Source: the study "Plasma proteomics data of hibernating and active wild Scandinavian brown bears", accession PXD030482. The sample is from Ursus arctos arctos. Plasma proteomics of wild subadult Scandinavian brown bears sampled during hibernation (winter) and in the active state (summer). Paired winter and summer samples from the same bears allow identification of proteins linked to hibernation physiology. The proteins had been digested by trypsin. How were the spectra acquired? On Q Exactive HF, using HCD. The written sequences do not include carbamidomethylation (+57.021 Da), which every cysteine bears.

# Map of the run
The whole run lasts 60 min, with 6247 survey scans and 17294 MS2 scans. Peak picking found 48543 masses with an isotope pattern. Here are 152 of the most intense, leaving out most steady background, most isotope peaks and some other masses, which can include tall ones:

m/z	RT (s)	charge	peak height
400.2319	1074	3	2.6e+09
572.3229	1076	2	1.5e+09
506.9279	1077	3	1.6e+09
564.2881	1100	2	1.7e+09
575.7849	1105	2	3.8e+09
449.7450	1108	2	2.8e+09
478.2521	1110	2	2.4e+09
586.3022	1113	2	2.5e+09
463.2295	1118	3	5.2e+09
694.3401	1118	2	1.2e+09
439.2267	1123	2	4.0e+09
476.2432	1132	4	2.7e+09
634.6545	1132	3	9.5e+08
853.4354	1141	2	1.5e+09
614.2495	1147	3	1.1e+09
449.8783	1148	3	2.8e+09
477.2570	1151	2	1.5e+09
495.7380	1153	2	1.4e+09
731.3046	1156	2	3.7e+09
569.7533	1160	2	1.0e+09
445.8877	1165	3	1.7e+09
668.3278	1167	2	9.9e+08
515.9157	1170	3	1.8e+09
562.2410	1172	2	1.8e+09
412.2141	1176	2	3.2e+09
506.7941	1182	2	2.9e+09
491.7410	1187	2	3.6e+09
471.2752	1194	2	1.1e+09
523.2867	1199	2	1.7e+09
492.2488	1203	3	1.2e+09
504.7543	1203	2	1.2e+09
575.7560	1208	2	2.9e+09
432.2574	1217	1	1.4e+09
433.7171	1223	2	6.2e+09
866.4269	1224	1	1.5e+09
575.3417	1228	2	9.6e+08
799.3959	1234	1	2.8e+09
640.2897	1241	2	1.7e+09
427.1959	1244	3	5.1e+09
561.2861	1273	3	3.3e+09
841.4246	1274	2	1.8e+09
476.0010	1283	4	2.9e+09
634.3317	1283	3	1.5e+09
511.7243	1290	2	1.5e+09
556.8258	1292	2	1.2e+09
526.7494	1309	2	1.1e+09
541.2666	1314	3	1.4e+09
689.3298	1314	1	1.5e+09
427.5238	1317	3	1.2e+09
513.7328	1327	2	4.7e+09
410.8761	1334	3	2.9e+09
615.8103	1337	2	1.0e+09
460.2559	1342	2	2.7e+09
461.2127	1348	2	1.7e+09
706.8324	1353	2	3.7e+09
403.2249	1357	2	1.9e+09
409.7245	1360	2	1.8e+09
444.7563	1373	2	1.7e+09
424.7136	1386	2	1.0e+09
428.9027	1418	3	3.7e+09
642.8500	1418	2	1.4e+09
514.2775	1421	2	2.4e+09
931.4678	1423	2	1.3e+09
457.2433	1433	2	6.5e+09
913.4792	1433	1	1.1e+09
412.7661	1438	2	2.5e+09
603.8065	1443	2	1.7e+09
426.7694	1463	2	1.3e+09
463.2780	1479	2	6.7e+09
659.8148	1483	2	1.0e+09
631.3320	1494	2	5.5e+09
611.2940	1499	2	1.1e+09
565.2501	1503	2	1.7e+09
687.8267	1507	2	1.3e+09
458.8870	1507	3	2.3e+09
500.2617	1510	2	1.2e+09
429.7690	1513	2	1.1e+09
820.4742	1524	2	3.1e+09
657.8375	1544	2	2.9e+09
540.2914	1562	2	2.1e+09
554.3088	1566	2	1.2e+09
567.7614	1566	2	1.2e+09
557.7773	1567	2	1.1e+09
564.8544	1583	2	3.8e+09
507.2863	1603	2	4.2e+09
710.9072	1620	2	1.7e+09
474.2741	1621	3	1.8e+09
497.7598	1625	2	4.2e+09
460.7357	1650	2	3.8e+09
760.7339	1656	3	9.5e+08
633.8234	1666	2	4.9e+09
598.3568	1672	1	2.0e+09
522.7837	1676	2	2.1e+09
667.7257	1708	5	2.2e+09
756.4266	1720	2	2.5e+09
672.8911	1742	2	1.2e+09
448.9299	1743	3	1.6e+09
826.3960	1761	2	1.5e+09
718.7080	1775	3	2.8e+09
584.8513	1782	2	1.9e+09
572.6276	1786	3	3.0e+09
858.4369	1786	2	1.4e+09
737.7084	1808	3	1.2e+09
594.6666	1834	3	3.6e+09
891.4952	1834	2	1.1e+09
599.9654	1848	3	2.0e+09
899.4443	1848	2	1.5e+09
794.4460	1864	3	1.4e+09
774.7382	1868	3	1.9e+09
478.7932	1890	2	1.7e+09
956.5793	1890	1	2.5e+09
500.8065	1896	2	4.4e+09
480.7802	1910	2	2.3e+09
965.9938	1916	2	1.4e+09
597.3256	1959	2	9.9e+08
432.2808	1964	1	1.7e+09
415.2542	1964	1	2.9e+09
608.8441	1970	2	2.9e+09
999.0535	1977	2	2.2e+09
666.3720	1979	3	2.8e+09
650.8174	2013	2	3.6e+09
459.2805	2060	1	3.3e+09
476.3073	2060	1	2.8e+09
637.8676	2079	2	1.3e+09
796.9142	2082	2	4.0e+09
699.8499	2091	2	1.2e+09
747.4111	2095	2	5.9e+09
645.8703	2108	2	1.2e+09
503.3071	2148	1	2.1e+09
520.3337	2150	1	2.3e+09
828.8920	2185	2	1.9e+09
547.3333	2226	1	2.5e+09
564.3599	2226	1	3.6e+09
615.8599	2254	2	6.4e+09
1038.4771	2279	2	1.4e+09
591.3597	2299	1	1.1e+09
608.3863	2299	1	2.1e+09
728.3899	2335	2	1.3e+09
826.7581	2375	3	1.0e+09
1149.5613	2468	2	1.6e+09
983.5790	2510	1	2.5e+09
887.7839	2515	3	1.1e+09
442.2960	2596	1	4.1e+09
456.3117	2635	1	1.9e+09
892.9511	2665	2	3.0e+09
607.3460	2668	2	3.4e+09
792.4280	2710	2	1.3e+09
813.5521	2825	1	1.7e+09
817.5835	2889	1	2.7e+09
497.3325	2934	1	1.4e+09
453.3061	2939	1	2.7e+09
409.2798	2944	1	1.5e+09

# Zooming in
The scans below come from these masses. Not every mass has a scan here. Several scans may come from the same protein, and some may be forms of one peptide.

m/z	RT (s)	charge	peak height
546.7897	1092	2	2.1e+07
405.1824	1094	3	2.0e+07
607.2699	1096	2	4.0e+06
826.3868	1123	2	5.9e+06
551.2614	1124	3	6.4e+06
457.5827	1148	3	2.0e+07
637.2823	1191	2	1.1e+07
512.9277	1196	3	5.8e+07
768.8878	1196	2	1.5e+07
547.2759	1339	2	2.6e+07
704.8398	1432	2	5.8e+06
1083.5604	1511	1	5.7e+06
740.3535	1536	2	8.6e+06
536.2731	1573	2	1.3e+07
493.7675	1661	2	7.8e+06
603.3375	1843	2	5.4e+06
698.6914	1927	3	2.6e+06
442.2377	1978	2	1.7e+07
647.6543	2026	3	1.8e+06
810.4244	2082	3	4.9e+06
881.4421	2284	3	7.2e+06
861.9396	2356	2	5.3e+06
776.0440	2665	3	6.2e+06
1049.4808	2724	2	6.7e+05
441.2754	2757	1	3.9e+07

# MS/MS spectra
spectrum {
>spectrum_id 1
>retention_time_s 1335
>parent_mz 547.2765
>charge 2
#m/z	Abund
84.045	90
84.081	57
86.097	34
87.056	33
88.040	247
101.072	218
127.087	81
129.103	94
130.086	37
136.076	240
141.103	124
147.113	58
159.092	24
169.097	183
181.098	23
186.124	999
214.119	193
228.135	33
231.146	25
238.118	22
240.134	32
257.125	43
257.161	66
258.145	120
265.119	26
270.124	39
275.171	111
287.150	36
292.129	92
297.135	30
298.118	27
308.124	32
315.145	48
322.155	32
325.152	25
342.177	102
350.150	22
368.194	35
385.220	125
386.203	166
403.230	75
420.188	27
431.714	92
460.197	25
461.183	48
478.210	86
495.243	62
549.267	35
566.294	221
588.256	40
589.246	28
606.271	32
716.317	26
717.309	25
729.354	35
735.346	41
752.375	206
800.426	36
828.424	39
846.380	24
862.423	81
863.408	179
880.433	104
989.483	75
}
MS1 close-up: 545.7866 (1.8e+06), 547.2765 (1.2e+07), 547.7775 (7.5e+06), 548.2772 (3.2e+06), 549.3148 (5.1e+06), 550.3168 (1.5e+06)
Proposed peptide: no reliable match

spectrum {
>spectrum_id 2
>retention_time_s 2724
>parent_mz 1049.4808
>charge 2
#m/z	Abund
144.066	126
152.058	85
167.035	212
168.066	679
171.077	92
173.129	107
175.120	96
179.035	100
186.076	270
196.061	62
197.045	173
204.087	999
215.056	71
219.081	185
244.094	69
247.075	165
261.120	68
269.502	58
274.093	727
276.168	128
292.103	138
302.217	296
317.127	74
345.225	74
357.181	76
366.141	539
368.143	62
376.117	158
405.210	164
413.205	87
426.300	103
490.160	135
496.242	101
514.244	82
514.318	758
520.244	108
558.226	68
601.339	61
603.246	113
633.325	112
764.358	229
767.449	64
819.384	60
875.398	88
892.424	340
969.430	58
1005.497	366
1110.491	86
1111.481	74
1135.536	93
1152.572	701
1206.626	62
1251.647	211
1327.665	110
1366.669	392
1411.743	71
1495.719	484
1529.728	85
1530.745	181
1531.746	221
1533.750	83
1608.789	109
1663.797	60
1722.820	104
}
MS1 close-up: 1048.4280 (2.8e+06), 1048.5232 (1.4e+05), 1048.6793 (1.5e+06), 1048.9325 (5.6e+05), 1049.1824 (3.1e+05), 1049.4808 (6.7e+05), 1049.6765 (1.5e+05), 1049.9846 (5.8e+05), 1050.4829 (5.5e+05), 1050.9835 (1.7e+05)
Proposed peptide: DMENLEDVFIQMLDETR
ID confidence: 0.99
From: Complement factor B (CFB, A0A452SH51, Ursus americanus)
Annotated peaks: y1+ (175.120), y2+ (276.168), y3+ (405.210), y4+ (520.244), y5+ (633.325), y6+ (764.358), y7+ (892.424), y8+ (1005.497), y9+ (1152.572), y10+ (1251.647), y11+ (1366.669), y12+ (1495.719), y13+ (1608.789), y14+ (1722.820), b2+ (247.075), b3+ (376.117), b4+ (490.160), b5+ (603.246), y7-NH3+ (875.398), y9-NH3+ (1135.536), a2+ (219.081)

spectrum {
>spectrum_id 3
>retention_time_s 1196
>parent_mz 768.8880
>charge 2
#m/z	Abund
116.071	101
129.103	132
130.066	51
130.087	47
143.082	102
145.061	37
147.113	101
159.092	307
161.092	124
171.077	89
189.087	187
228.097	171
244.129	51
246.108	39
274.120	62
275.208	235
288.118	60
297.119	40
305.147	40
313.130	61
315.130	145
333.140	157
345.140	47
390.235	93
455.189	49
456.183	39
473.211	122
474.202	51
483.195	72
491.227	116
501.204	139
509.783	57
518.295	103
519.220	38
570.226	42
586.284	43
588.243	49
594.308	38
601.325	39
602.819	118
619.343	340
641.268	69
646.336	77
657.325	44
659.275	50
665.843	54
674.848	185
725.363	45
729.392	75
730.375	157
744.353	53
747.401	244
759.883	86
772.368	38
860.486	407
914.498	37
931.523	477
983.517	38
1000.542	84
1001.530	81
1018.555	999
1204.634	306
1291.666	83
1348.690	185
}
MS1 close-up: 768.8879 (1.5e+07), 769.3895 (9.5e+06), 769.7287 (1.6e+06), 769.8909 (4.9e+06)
Proposed peptide: STGSWSALQTQDKK
ID confidence: 0.99
From: Complement factor B (CFB, A0A452SH51, Ursus americanus)
Annotated peaks: y1+ (147.113), y2+ (275.208), y3+ (390.235), y4+ (518.295), y5+ (619.343), y6+ (747.401), y7+ (860.486), y8+ (931.523), y9+ (1018.555), y9++ (509.783), y10+ (1204.634), y10++ (602.819), y11+ (1291.666), y11++ (646.336), y12+ (1348.690), y12++ (674.848), b2+ (189.087), b3+ (246.108), b4+ (333.140), b5+ (519.220), y1-H2O+ (129.103), y1-NH3+ (130.087), y5-H2O+ (601.325), y6-H2O+ (729.392), y6-NH3+ (730.375), y8-NH3+ (914.498), y9-H2O+ (1000.542), y9-NH3+ (1001.530), y10-NH3++ (594.308), y12-H2O++ (665.843), b2-H2O+ (171.077), b3-H2O+ (228.097), b4-H2O+ (315.130), b6-H2O+ (588.243), b7-H2O+ (659.275), b8-H2O+ (772.368), a2+ (161.092), a4+ (305.147), a5+ (491.227), prec-H2O++ (759.883), internal GS (145.061), internal DK (244.129), internal SW (274.120), internal TQD (345.140), immonium W (159.092)

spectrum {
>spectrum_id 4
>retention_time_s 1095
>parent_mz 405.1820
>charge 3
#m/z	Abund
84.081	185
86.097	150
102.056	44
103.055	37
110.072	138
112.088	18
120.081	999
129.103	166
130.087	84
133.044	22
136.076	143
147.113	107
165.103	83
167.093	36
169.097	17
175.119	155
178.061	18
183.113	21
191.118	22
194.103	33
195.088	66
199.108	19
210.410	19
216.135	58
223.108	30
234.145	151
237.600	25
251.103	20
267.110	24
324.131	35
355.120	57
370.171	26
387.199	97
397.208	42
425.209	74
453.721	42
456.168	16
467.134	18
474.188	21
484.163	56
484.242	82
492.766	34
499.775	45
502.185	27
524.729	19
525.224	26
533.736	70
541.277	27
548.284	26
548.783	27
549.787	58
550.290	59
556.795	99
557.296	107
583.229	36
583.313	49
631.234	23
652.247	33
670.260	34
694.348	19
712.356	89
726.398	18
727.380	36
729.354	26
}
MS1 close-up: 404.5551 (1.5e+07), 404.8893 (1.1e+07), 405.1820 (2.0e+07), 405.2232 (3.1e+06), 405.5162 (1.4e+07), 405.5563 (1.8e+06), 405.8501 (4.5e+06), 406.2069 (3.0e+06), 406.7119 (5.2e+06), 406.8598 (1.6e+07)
Proposed peptide: FCGHEVSYSK
ID confidence: 0.99
From: Vitamin K-dependent protein C (PROC, A0A452R9Y6, Ursus americanus)
Annotated peaks: y1+ (147.113), y2+ (234.145), y3+ (397.208), y3++ (199.108), y4+ (484.242), y5+ (583.313), y6+ (712.356), y7++ (425.209), y8++ (453.721), y9++ (533.736), b4+ (502.185), b5+ (631.234), y1-H2O+ (129.103), y1-NH3+ (130.087), y2-H2O+ (216.135), y6-H2O+ (694.348), y9-H2O++ (524.729), y9-NH3++ (525.224), internal GH-CO (167.093), internal GH (195.088), internal SY-CO (223.108), internal SY (251.103), internal HE (267.110), internal GHE (324.131), internal CGH (355.120), internal CGHE (484.163), immonium K-NH3 (84.081), immonium E (102.056), immonium H (110.072), immonium F (120.081), immonium C(cam) (133.044), immonium Y (136.076)

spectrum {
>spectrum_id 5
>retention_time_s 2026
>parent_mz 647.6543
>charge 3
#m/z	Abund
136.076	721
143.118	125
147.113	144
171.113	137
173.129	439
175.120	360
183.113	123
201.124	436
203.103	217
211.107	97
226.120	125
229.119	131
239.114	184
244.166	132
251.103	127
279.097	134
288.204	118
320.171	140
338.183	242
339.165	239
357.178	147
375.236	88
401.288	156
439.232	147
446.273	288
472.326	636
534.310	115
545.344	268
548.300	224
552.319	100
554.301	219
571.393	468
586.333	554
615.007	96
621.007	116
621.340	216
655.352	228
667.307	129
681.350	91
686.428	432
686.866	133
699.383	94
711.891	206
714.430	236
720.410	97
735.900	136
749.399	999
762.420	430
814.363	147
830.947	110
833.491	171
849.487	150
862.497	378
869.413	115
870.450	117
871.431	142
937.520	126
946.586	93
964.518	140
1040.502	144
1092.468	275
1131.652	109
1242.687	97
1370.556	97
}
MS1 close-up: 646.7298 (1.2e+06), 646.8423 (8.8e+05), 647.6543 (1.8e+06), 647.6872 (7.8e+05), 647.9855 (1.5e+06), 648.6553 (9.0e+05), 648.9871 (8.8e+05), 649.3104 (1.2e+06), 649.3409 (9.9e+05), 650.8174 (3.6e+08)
Proposed peptide: TEGIHEFYDYDVALIR
ID confidence: 0.99
From: Complement factor B (CFB, A0A452SH51, Ursus americanus)
Annotated peaks: y1+ (175.120), y2+ (288.204), y3+ (401.288), y4+ (472.326), y5+ (571.393), y6+ (686.428), y7+ (849.487), y8+ (964.518), b6+ (667.307), b9+ (1092.468), b11+ (1370.556), a2+ (203.103), immonium Y (136.076)

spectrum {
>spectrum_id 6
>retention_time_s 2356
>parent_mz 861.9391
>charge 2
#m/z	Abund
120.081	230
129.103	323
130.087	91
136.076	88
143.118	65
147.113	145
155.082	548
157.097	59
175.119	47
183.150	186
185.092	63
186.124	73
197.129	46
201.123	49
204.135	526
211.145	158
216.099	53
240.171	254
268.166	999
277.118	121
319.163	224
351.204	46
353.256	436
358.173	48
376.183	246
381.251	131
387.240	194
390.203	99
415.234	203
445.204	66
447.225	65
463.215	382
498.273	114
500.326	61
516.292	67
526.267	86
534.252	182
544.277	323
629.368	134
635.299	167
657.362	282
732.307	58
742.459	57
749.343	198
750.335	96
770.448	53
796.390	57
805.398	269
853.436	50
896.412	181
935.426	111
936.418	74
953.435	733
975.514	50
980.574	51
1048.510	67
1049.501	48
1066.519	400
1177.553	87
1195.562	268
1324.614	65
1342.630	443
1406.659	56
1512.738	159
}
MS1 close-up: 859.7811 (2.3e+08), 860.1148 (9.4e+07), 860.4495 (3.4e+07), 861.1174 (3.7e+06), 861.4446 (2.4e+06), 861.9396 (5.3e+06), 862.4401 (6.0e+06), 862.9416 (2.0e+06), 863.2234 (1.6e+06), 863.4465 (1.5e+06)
Proposed peptide: IPGIFELGFNTASGN[Deamidated]GK
ID confidence: 0.99
From: Complement component C8 beta chain (C8B, A0A384CRD2, Ursus maritimus)
Annotated peaks: y1+ (147.113), y2+ (204.135), y3+ (319.163), y4+ (376.183), y5+ (463.215), y6+ (534.252), y7+ (635.299), y8+ (749.343), y9+ (896.412), y10+ (953.435), y11+ (1066.519), y12+ (1195.562), y13+ (1342.630), y15+ (1512.738), y16++ (805.398), b2+ (211.145), b3+ (268.166), b4+ (381.251), b6+ (657.362), b7+ (770.448), y1-H2O+ (129.103), y1-NH3+ (130.087), y2-H2O+ (186.124), y4-H2O+ (358.173), y5-H2O+ (445.204), y10-H2O+ (935.426), y11-H2O+ (1048.510), y11-NH3+ (1049.501), y12-H2O+ (1177.553), y13-H2O+ (1324.614), y16-H2O++ (796.390), a2+ (183.150), a3+ (240.171), a4+ (353.256), a6+ (629.368), internal PG (155.082), internal NT (216.099), internal FE (277.118), internal IFE (390.203), internal PGIF (415.234), internal GIFE (447.225), internal PGIFE (544.277), immonium F (120.081)

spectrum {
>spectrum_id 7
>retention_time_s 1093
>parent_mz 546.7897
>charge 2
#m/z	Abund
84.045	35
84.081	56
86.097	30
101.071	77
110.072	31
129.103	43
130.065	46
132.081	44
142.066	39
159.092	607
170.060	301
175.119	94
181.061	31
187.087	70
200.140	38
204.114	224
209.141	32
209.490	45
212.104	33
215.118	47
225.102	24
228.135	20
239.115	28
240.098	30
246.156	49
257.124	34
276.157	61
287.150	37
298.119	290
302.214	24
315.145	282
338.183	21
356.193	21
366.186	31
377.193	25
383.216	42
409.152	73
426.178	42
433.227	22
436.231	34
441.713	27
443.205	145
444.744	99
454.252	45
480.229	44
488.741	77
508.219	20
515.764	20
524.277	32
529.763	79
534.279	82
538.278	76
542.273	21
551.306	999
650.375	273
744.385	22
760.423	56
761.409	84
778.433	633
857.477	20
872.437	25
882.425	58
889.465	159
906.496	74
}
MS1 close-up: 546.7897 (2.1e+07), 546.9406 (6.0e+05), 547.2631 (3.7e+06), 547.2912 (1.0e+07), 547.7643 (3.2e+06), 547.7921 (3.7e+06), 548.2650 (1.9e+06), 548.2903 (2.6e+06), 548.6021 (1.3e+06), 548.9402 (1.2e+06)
Proposed peptide: WQQVPAHAR
ID confidence: 0.99
From: Complement factor B (CFB, A0A452SH51, Ursus americanus)
Annotated peaks: y1+ (175.119), y2+ (246.156), y3+ (383.216), y4+ (454.252), y5+ (551.306), y5++ (276.157), y6+ (650.375), y7+ (778.433), y8+ (906.496), b2+ (315.145), b3+ (443.205), b4+ (542.273), y3-NH3+ (366.186), y5-NH3+ (534.279), y7-NH3+ (761.409), y8-NH3+ (889.465), b2-NH3+ (298.119), b3-NH3+ (426.178), a2+ (287.150), prec-NH3++ (538.278), internal QV-CO (200.140), internal QV (228.135), internal QQ (257.124), internal QQV (356.193), internal PAHA (377.193), immonium Q-NH3 (84.045), immonium Q (101.071), immonium H (110.072), immonium W (159.092)

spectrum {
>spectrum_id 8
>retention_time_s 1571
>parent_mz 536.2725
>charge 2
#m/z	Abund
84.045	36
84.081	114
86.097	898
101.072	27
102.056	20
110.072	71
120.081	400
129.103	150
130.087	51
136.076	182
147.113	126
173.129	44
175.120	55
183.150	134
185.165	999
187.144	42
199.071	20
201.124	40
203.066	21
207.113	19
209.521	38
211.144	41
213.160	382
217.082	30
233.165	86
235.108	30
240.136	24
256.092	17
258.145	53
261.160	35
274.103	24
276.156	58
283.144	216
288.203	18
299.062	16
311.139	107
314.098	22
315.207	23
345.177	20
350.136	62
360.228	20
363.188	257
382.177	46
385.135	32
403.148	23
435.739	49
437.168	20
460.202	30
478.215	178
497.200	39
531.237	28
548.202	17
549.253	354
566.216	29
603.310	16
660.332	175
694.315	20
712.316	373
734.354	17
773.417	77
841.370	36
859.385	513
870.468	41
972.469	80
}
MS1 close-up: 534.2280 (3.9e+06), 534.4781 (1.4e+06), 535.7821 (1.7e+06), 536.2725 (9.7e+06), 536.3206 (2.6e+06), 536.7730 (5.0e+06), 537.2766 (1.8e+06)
Proposed peptide: VLFYADSEK
ID confidence: 0.99
From: Complement component C7 (C7, A0A452RW50, Ursus americanus)
Annotated peaks: y1+ (147.113), y2+ (276.156), y3+ (363.188), y4+ (478.215), y5+ (549.253), y6+ (712.316), y7+ (859.385), y8+ (972.469), b2+ (213.160), b3+ (360.228), y1-H2O+ (129.103), y1-NH3+ (130.087), y2-H2O+ (258.145), y3-H2O+ (345.177), y4-H2O+ (460.202), y5-H2O+ (531.237), y7-H2O+ (841.370), a2+ (185.165), internal SE-H2O (199.071), internal DS (203.066), internal YA-CO (207.113), internal SE (217.082), internal LF-CO (233.165), internal YA (235.108), internal ADS-H2O (256.092), internal LF (261.160), internal ADS (274.103), internal FY-CO (283.144), internal FY (311.139), internal YAD (350.136), internal FYA (382.177), internal ADSE (403.148), internal YADS (437.168), internal FYAD (497.200), immonium E-H2O (84.045), immonium K-NH3 (84.081), immonium L/I (86.097), immonium E (102.056), immonium F (120.081), immonium Y (136.076)

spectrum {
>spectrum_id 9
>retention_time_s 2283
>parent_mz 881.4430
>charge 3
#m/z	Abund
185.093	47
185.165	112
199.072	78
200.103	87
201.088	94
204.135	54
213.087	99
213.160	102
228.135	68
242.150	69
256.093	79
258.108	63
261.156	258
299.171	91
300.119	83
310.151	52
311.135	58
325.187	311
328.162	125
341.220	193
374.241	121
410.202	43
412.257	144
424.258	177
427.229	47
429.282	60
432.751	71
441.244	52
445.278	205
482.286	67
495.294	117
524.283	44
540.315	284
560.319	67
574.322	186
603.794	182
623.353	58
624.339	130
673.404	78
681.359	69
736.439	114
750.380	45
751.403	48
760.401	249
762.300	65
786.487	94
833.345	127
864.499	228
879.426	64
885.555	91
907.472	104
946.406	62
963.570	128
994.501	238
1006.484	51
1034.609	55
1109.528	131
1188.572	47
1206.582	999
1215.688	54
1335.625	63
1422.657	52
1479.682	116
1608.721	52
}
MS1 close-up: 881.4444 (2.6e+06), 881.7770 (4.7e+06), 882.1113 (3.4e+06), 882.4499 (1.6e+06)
Proposed peptide: VLQAQPVQVAEGSEPDSFWEALGGK
ID confidence: 0.99
From: Gelsolin (GSN, A0A452QF67, Ursus americanus)
Annotated peaks: y2+ (204.135), y3+ (261.156), y4+ (374.241), y5+ (445.278), y6+ (574.322), y7+ (760.401), y8+ (907.472), y9+ (994.501), y10+ (1109.528), y11+ (1206.582), y11++ (603.794), y12+ (1335.625), y13+ (1422.657), y14+ (1479.682), y15+ (1608.721), b2+ (213.160), b3+ (341.220), b4+ (412.257), b5+ (540.315), b7+ (736.439), b8+ (864.499), b9+ (963.570), b10+ (1034.609), y11-H2O+ (1188.572), a2+ (185.165), internal PD-CO (185.093), internal QA (200.103), internal AE (201.088), internal PD (213.087), internal VQ (228.135), internal LQ (242.150), internal AEG (258.108), internal QVA (299.171), internal PDS (300.119), internal QPV (325.187), internal QAQ (328.162), internal PVQV (424.258), internal LQAQ (441.244), internal PVQVA (495.294), internal PVQVAE (624.339)

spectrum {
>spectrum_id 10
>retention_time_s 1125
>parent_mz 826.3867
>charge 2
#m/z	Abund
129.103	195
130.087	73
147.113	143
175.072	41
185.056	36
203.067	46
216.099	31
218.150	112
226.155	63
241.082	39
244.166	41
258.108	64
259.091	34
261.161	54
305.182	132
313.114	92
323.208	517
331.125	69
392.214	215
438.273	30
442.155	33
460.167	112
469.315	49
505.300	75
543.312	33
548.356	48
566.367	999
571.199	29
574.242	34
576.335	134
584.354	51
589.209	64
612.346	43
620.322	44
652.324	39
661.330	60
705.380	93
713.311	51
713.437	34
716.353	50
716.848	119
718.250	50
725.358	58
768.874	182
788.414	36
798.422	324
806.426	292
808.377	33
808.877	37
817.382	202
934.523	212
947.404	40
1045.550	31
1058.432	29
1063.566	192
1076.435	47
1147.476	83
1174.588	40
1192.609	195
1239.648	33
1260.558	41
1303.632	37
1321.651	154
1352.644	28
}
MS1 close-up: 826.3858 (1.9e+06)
Proposed peptide: DSQEEEKTEALSSAK
ID confidence: 0.99
From: Gelsolin (GSN, A0A452QF67, Ursus americanus)
Annotated peaks: y1+ (147.113), y2+ (218.150), y3+ (305.182), y4+ (392.214), y5+ (505.300), y6+ (576.335), y7+ (705.380), y8+ (806.426), y9+ (934.523), y10+ (1063.566), y11+ (1192.609), y12+ (1321.651), y12++ (661.330), y13++ (725.358), y14++ (768.874), b2+ (203.067), b3+ (331.125), b4+ (460.167), b5+ (589.209), b6+ (718.250), b8+ (947.404), b9+ (1076.435), b10+ (1147.476), b10++ (574.242), b11+ (1260.558), y1-H2O+ (129.103), y1-NH3+ (130.087), y8-H2O+ (788.414), y10-H2O+ (1045.550), y11-H2O+ (1174.588), y12-H2O+ (1303.632), y12-H2O++ (652.324), y13-H2O++ (716.353), y13-NH3++ (716.848), b2-H2O+ (185.056), b3-H2O+ (313.114), b4-H2O+ (442.155), b5-H2O+ (571.199), b9-H2O+ (1058.432), a2+ (175.072), prec-H2O++ (817.382), internal SQ (216.099), internal EE-H2O (241.082), internal QE (258.108), internal EE (259.091)

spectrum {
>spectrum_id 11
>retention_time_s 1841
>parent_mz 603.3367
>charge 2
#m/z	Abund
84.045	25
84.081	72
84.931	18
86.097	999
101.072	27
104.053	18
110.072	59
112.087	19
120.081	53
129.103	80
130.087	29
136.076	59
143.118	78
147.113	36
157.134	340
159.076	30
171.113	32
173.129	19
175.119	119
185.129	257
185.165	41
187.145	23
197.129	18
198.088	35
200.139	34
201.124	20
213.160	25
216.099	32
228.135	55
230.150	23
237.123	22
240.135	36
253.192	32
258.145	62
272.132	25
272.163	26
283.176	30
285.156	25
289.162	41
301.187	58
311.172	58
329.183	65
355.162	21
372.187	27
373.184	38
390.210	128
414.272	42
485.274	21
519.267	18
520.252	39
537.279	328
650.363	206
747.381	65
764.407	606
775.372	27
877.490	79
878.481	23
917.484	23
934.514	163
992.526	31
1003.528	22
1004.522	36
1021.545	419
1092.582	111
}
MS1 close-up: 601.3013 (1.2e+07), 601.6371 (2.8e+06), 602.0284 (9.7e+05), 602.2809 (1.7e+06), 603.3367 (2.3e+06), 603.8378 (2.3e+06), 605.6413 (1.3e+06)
Proposed peptide: LASGINLFTNR
ID confidence: 0.99
From: Complement component C8 beta chain (C8B, A0A384CRD2, Ursus maritimus)
Annotated peaks: y1+ (175.119), y2+ (289.162), y3+ (390.210), y4+ (537.279), y5+ (650.363), y6+ (764.407), y7+ (877.490), y8+ (934.514), y9+ (1021.545), y10+ (1092.582), b2+ (185.129), b3+ (272.163), b4+ (329.183), y2-NH3+ (272.132), y3-NH3+ (373.184), y4-H2O+ (519.267), y4-NH3+ (520.252), y6-NH3+ (747.381), y8-NH3+ (917.484), y9-H2O+ (1003.528), y9-NH3+ (1004.522), b4-H2O+ (311.172), a2+ (157.134), a4+ (301.187), internal GI-CO (143.118), internal AS (159.076), internal GI (171.113), internal TN-H2O (198.088), internal IN-CO (200.139), internal TN (216.099), internal IN (228.135), internal SGI-H2O (240.135), internal SGI (258.145), internal GIN (285.156), internal SGIN (372.187), immonium L/I (86.097), immonium R-NH3 (112.087), immonium F (120.081)

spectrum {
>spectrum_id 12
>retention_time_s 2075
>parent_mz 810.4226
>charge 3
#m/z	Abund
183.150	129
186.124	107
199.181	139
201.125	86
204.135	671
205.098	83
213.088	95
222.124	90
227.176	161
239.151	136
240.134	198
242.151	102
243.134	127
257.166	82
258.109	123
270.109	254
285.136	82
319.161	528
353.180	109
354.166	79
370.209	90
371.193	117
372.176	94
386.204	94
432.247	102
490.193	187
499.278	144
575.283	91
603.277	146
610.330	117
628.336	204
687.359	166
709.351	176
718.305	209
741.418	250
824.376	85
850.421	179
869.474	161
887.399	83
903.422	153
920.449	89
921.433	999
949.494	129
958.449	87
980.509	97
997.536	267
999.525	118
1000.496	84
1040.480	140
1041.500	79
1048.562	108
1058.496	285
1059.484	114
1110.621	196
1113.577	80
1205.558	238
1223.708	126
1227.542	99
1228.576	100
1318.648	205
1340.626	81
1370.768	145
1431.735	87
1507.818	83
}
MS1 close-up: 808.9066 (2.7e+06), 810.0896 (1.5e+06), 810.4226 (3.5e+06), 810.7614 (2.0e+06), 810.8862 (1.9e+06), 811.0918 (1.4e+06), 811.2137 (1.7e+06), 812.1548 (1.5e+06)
Proposed peptide: KQELEIQQILFHPDYNIN[Deamidated]GK picked at isotope +1
ID confidence: 0.90
From: Complement factor B (CFB, A0A452SH51, Ursus americanus)
Annotated peaks: y2+ (204.135), y3+ (319.161), y4+ (432.247), y6+ (709.351), y7+ (824.376), y8+ (921.433), y9+ (1058.496), y10+ (1205.558), y10++ (603.277), y11+ (1318.648), y12+ (1431.735), b2+ (257.166), b3+ (386.204), b5+ (628.336), b6+ (741.418), b7+ (869.474), b8+ (997.536), b9+ (1110.621), b10+ (1223.708), b11+ (1370.768), b12+ (1507.818), y2-H2O+ (186.124), y8-H2O+ (903.422), y9-H2O+ (1040.480), b2-H2O+ (239.151), b2-NH3+ (240.134), b5-H2O+ (610.330), b8-NH3+ (980.509), internal IL-CO (199.181), internal PD (213.088), internal IL (227.176), internal IQ (242.151), internal EL (243.134), internal QE (258.109), internal FH (285.136), internal QEL-H2O (353.180), internal ELE-H2O (354.166), internal IQQ (370.209), internal QEL (371.193), internal ELE (372.176), internal PDYN (490.193), internal PDYNIN[Deamidated] (718.305)

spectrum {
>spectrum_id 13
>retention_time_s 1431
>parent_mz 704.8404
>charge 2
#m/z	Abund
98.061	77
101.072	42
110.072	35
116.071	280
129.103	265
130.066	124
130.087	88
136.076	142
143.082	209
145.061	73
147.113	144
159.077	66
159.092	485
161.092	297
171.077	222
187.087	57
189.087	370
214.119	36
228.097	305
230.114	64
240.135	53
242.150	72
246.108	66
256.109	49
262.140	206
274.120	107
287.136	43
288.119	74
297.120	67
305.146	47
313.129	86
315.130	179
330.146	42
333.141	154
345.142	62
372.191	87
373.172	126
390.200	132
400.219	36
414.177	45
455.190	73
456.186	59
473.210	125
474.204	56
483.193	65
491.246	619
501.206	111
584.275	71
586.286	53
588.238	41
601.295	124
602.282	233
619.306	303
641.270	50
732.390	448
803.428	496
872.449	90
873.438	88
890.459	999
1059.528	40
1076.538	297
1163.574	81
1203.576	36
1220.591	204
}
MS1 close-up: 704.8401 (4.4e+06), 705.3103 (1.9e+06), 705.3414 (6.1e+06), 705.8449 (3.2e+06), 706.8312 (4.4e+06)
Relative to scan 3, this peptide measures about 128.10 Da lighter. Recurring here: that scan's b2+, b3+, b4+ and y1+. Shifted by that mass: that scan's y3+ to 262.140 (y2+ here), y4+ to 390.200 (y3+ here), y5+ to 491.246 (y4+ here), y6+ to 619.306 (y5+ here), y7+ to 732.390 (y6+ here).
Proposed peptide: STGSWSALQTQDK
ID confidence: 0.99
From: Complement factor B (CFB, A0A452SH51, Ursus americanus)
Annotated peaks: y1+ (147.113), y2+ (262.140), y3+ (390.200), y4+ (491.246), y5+ (619.306), y6+ (732.390), y7+ (803.428), y8+ (890.459), y9+ (1076.538), y10+ (1163.574), y11+ (1220.591), b2+ (189.087), b3+ (246.108), b4+ (333.141), y1-H2O+ (129.103), y1-NH3+ (130.087), y3-H2O+ (372.191), y3-NH3+ (373.172), y5-H2O+ (601.295), y5-NH3+ (602.282), y8-H2O+ (872.449), y8-NH3+ (873.438), y11-NH3+ (1203.576), b2-H2O+ (171.077), b3-H2O+ (228.097), b4-H2O+ (315.130), b5-H2O+ (501.206), b6-H2O+ (588.238), a2+ (161.092), a4+ (305.146), internal GS (145.061), internal TG (159.077), internal QT (230.114), internal LQ (242.150), internal SW-H2O (256.109), internal SW (274.120), internal TQD (345.142), internal SALQ (400.219), immonium Q (101.072), immonium W (159.092)

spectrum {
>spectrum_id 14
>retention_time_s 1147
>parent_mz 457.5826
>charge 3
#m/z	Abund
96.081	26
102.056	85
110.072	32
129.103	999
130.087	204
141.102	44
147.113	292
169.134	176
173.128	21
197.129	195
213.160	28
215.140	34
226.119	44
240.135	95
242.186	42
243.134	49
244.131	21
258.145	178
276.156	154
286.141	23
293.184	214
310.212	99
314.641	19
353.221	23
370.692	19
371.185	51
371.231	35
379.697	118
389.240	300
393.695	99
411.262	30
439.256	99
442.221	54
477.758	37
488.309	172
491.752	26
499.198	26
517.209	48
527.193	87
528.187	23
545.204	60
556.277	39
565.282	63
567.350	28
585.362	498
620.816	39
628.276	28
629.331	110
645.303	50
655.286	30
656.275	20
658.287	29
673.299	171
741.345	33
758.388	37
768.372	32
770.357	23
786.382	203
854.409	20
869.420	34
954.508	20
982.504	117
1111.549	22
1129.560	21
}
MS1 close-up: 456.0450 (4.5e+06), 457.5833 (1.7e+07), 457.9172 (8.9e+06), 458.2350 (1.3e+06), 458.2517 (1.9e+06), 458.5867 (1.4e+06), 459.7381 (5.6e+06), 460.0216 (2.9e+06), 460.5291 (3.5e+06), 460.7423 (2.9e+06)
Proposed peptide: [Delta:H(2)C(2)]-HYLDINTVLEK
ID confidence: 0.40
From: E3 ubiquitin-protein ligase RNF213 (RNF213, A0A452SU24, Ursus americanus), if the peptide is right
Annotated peaks: y1+ (147.113), y2+ (276.156), y3+ (389.240), y4+ (488.309), b7++ (442.221), b8+ (982.504), b8++ (491.752), y1-H2O+ (129.103), y1-NH3+ (130.087), y2-H2O+ (258.145), y3-H2O+ (371.231), a8+ (954.508), immonium E (102.056), immonium H (110.072)

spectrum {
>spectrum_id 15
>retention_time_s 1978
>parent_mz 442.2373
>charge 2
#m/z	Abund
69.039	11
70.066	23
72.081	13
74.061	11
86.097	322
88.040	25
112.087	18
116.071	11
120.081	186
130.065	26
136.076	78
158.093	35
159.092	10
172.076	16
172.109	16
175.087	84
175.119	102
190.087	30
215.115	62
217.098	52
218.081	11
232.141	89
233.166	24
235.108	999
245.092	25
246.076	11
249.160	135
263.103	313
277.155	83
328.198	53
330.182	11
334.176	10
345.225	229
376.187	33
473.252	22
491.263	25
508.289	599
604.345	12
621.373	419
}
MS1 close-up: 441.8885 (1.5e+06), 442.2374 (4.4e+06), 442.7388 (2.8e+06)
Proposed peptide: DFLYIGR
ID confidence: 0.98
From: Complement factor B (CFB, A0A452SH51, Ursus americanus)
Annotated peaks: y1+ (175.119), y2+ (232.141), y3+ (345.225), y4+ (508.289), y5+ (621.373), b2+ (263.103), b3+ (376.187), y1-NH3+ (158.093), y2-NH3+ (215.115), y3-NH3+ (328.198), y4-NH3+ (491.263), y5-NH3+ (604.345), b2-H2O+ (245.092), a1+ (88.040), a2+ (235.108), internal LY-CO (249.160), internal LY (277.155), internal YIG (334.176), immonium L/I (86.097), immonium R-NH3 (112.087), immonium F (120.081), immonium Y (136.076)

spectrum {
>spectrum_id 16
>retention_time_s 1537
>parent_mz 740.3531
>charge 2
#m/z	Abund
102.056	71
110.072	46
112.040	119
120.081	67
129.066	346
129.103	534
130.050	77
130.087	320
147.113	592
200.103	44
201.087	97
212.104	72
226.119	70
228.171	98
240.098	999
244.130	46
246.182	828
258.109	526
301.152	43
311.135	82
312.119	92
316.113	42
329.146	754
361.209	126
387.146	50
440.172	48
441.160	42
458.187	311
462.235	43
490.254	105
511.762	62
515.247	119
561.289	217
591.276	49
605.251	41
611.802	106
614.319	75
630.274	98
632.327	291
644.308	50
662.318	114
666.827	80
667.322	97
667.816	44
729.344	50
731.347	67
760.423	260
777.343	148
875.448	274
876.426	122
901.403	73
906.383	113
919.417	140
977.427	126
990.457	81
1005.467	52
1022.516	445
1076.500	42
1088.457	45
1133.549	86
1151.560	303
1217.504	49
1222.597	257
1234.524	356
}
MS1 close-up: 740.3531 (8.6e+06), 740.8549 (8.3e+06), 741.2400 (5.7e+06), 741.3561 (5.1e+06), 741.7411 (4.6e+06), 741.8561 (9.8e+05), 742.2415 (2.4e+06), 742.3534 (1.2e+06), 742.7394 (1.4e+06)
Proposed peptide: [Acetyl]-SQAEFDKAAEDVK
ID confidence: 0.99
From: Acyl-CoA-binding protein (DBI, A0A452QNE4, Ursus americanus)
Annotated peaks: y1+ (147.113), y2+ (246.182), y3+ (361.209), y4+ (490.254), y5+ (561.289), y6+ (632.327), y7+ (760.423), y8+ (875.448), y9+ (1022.516), y9++ (511.762), y10+ (1151.560), y11+ (1222.597), y11++ (611.802), b1+ (130.050), b2+ (258.109), b3+ (329.146), b4+ (458.187), b5+ (605.251), b8+ (919.417), b9+ (990.457), b11+ (1234.524), y1-H2O+ (129.103), y1-NH3+ (130.087), y2-H2O+ (228.171), y6-H2O+ (614.319), y10-H2O+ (1133.549), y12-H2O++ (666.827), y12-NH3++ (667.322), b2-H2O+ (240.098), b3-H2O+ (311.135), b3-NH3+ (312.119), b4-NH3+ (441.160), b8-H2O+ (901.403), b11-NH3+ (1217.504), a1+ (102.056), a3+ (301.152), prec-H2O++ (731.347), internal QA (200.103), internal AE (201.087), internal DK (244.130), internal AED (316.113), internal FDKA (462.235), immonium F (120.081)

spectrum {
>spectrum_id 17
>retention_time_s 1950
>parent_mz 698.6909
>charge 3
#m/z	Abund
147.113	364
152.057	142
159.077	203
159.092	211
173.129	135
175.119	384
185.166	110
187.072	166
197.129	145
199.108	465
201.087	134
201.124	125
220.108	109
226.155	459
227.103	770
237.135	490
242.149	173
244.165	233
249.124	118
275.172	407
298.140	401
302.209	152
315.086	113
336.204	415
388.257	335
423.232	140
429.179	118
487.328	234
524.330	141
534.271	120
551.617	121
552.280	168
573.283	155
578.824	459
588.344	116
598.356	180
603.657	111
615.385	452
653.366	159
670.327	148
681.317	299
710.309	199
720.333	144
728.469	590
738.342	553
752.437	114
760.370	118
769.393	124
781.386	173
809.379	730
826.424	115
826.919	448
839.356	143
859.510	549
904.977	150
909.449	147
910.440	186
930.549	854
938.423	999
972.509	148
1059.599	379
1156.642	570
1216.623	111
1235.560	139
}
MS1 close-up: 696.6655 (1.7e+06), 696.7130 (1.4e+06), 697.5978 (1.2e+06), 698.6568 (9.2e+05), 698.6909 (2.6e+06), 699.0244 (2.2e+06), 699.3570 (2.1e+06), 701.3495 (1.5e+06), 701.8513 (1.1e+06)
Proposed peptide: VHVSEEGAEPEAMLQVLGAK
ID confidence: 0.99
From: Gelsolin (GSN, A0A452QF67, Ursus americanus)
Annotated peaks: y1+ (147.113), y3+ (275.172), y4+ (388.257), y5+ (487.328), y5++ (244.165), y6+ (615.385), y7+ (728.469), y8+ (859.510), y9+ (930.549), y10+ (1059.599), y11+ (1156.642), y11++ (578.824), b2+ (237.135), b3+ (336.204), b4+ (423.232), b5+ (552.280), b6+ (681.317), b7+ (738.342), b8+ (809.379), b9+ (938.423), b12+ (1235.560), b17++ (910.440), y2-NH3+ (201.124), y6-NH3+ (598.356), b5-H2O+ (534.271), b7-H2O+ (720.333), a8+ (781.386), internal EG-CO (159.077), internal EG (187.072), internal EP-CO (199.108), internal AE (201.087), internal EP (227.103), internal LQ (242.149), internal AEP (298.140), internal PEAM (429.179), internal PEAMLQ (670.327)

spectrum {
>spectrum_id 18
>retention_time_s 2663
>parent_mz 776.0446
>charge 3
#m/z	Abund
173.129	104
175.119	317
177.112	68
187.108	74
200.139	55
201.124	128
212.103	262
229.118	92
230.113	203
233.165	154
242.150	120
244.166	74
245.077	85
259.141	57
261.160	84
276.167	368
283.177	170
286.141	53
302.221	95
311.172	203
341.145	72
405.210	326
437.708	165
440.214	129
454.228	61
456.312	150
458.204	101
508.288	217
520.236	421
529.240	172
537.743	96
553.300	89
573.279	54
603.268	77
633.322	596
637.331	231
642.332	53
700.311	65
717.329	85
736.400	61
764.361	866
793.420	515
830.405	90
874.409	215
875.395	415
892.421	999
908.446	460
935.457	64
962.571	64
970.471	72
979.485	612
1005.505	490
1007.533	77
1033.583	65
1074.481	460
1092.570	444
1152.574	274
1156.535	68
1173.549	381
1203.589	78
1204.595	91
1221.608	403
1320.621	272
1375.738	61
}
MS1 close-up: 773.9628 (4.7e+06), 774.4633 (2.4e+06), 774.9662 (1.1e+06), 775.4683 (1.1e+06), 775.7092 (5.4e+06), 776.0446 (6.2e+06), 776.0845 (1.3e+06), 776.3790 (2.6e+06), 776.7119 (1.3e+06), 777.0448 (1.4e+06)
Proposed peptide: VKDMENLEDVFIQMLDETR picked at isotope +1
ID confidence: 0.99
From: Complement factor B (CFB, A0A452SH51, Ursus americanus)
Annotated peaks: y1+ (175.119), y2+ (276.167), y3+ (405.210), y4+ (520.236), y5+ (633.322), y6+ (764.361), y7+ (892.421), y8+ (1005.505), y9+ (1152.574), b6+ (717.329), b7+ (830.405), b9+ (1074.481), b9++ (537.743), b10+ (1173.549), b11+ (1320.621), y2-NH3+ (259.141), y7-H2O+ (874.409), y7-NH3+ (875.395), y7-H2O++ (437.708), internal LD-CO (201.124), internal LD (229.118), internal FI-CO (233.165), internal IQ (242.150), internal ED (245.077), internal FI (261.160)

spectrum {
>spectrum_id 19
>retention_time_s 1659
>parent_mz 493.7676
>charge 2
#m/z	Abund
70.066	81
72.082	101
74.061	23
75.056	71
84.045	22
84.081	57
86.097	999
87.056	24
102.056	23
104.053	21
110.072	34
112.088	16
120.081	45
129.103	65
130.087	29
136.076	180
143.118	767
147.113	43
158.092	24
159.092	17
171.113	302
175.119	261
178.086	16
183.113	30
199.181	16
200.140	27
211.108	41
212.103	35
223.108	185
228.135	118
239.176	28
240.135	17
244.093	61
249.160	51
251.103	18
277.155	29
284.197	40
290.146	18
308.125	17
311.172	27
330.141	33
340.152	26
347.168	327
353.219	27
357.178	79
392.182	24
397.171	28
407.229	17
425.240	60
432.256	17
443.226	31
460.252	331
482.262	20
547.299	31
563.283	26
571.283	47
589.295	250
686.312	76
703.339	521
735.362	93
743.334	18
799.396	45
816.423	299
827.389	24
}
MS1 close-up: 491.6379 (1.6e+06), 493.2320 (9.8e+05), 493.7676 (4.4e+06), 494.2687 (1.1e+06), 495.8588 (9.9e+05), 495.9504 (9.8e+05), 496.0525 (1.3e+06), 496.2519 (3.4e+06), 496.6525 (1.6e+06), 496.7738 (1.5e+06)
Proposed peptide: GILNEIGDR
ID confidence: 0.99
From: Complement component C8 beta chain (C8B, A0A384CRD2, Ursus maritimus)
Annotated peaks: y1+ (175.119), y2+ (290.146), y3+ (347.168), y4+ (460.252), y5+ (589.295), y6+ (703.339), y7+ (816.423), b2+ (171.113), b3+ (284.197), y1-NH3+ (158.092), y3-NH3+ (330.141), y4-NH3+ (443.226), y5-H2O+ (571.283), y6-NH3+ (686.312), y7-NH3+ (799.396), a2+ (143.118), internal LN-CO (200.140), internal LN (228.135), internal NE (244.093), internal LNE (357.178), immonium E-H2O (84.045), immonium L/I (86.097), immonium N (87.056), immonium E (102.056), immonium R-NH3 (112.088)

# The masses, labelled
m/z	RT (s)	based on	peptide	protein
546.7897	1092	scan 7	WQQVPAHAR	CFB
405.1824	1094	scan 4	FCGHEVSYSK	PROC
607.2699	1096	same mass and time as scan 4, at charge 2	FCGHEVSYSK	PROC
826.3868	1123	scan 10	DSQEEEKTEALSSAK	GSN
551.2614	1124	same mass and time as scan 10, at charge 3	DSQEEEKTEALSSAK	GSN
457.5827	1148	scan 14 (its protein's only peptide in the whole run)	[Delta:H(2)C(2)]-HYLDINTVLEK (only a guess)	RNF213, if the peptide is right (rests on one peptide)
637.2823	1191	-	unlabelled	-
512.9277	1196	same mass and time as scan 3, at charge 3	STGSWSALQTQDKK	CFB
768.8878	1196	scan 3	STGSWSALQTQDKK	CFB
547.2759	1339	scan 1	unlabelled	-
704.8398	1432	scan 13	STGSWSALQTQDK	CFB
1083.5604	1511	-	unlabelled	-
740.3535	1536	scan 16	[Acetyl]-SQAEFDKAAEDVK	DBI
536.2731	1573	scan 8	VLFYADSEK	Complement component C7 (A0A452RW50)
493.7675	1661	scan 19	GILNEIGDR	C8B
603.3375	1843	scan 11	LASGINLFTNR	C8B
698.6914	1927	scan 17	VHVSEEGAEPEAMLQVLGAK	GSN
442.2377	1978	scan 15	DFLYIGR	CFB
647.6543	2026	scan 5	TEGIHEFYDYDVALIR	CFB
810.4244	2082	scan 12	KQELEIQQILFHPDYNIN[Deamidated]GK picked at isotope +1	CFB
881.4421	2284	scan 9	VLQAQPVQVAEGSEPDSFWEALGGK	GSN
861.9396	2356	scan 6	IPGIFELGFNTASGN[Deamidated]GK	C8B
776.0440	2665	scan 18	VKDMENLEDVFIQMLDETR picked at isotope +1	CFB
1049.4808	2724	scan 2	DMENLEDVFIQMLDETR	CFB
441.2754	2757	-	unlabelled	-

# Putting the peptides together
- Scans 2, 3, 5, 7, 12, 13, 15 and 18: 8 peptides of Complement factor B (CFB, A0A452SH51, Ursus americanus). These scans cover residues 78-91, 407-413, 455-473, 545-564, 566-581 and 735-743 of its 768 residues.
- Scans 6, 11 and 19: 3 peptides of Complement component C8 beta chain (C8B, A0A384CRD2, Ursus maritimus). These scans cover residues 175-185, 260-276 and 405-413 of its 590 residues.
- Scans 9, 10 and 17: 3 peptides of Gelsolin (GSN, A0A452QF67, Ursus americanus). These scans cover residues 218-237, 584-608 and 674-688 of its 742 residues.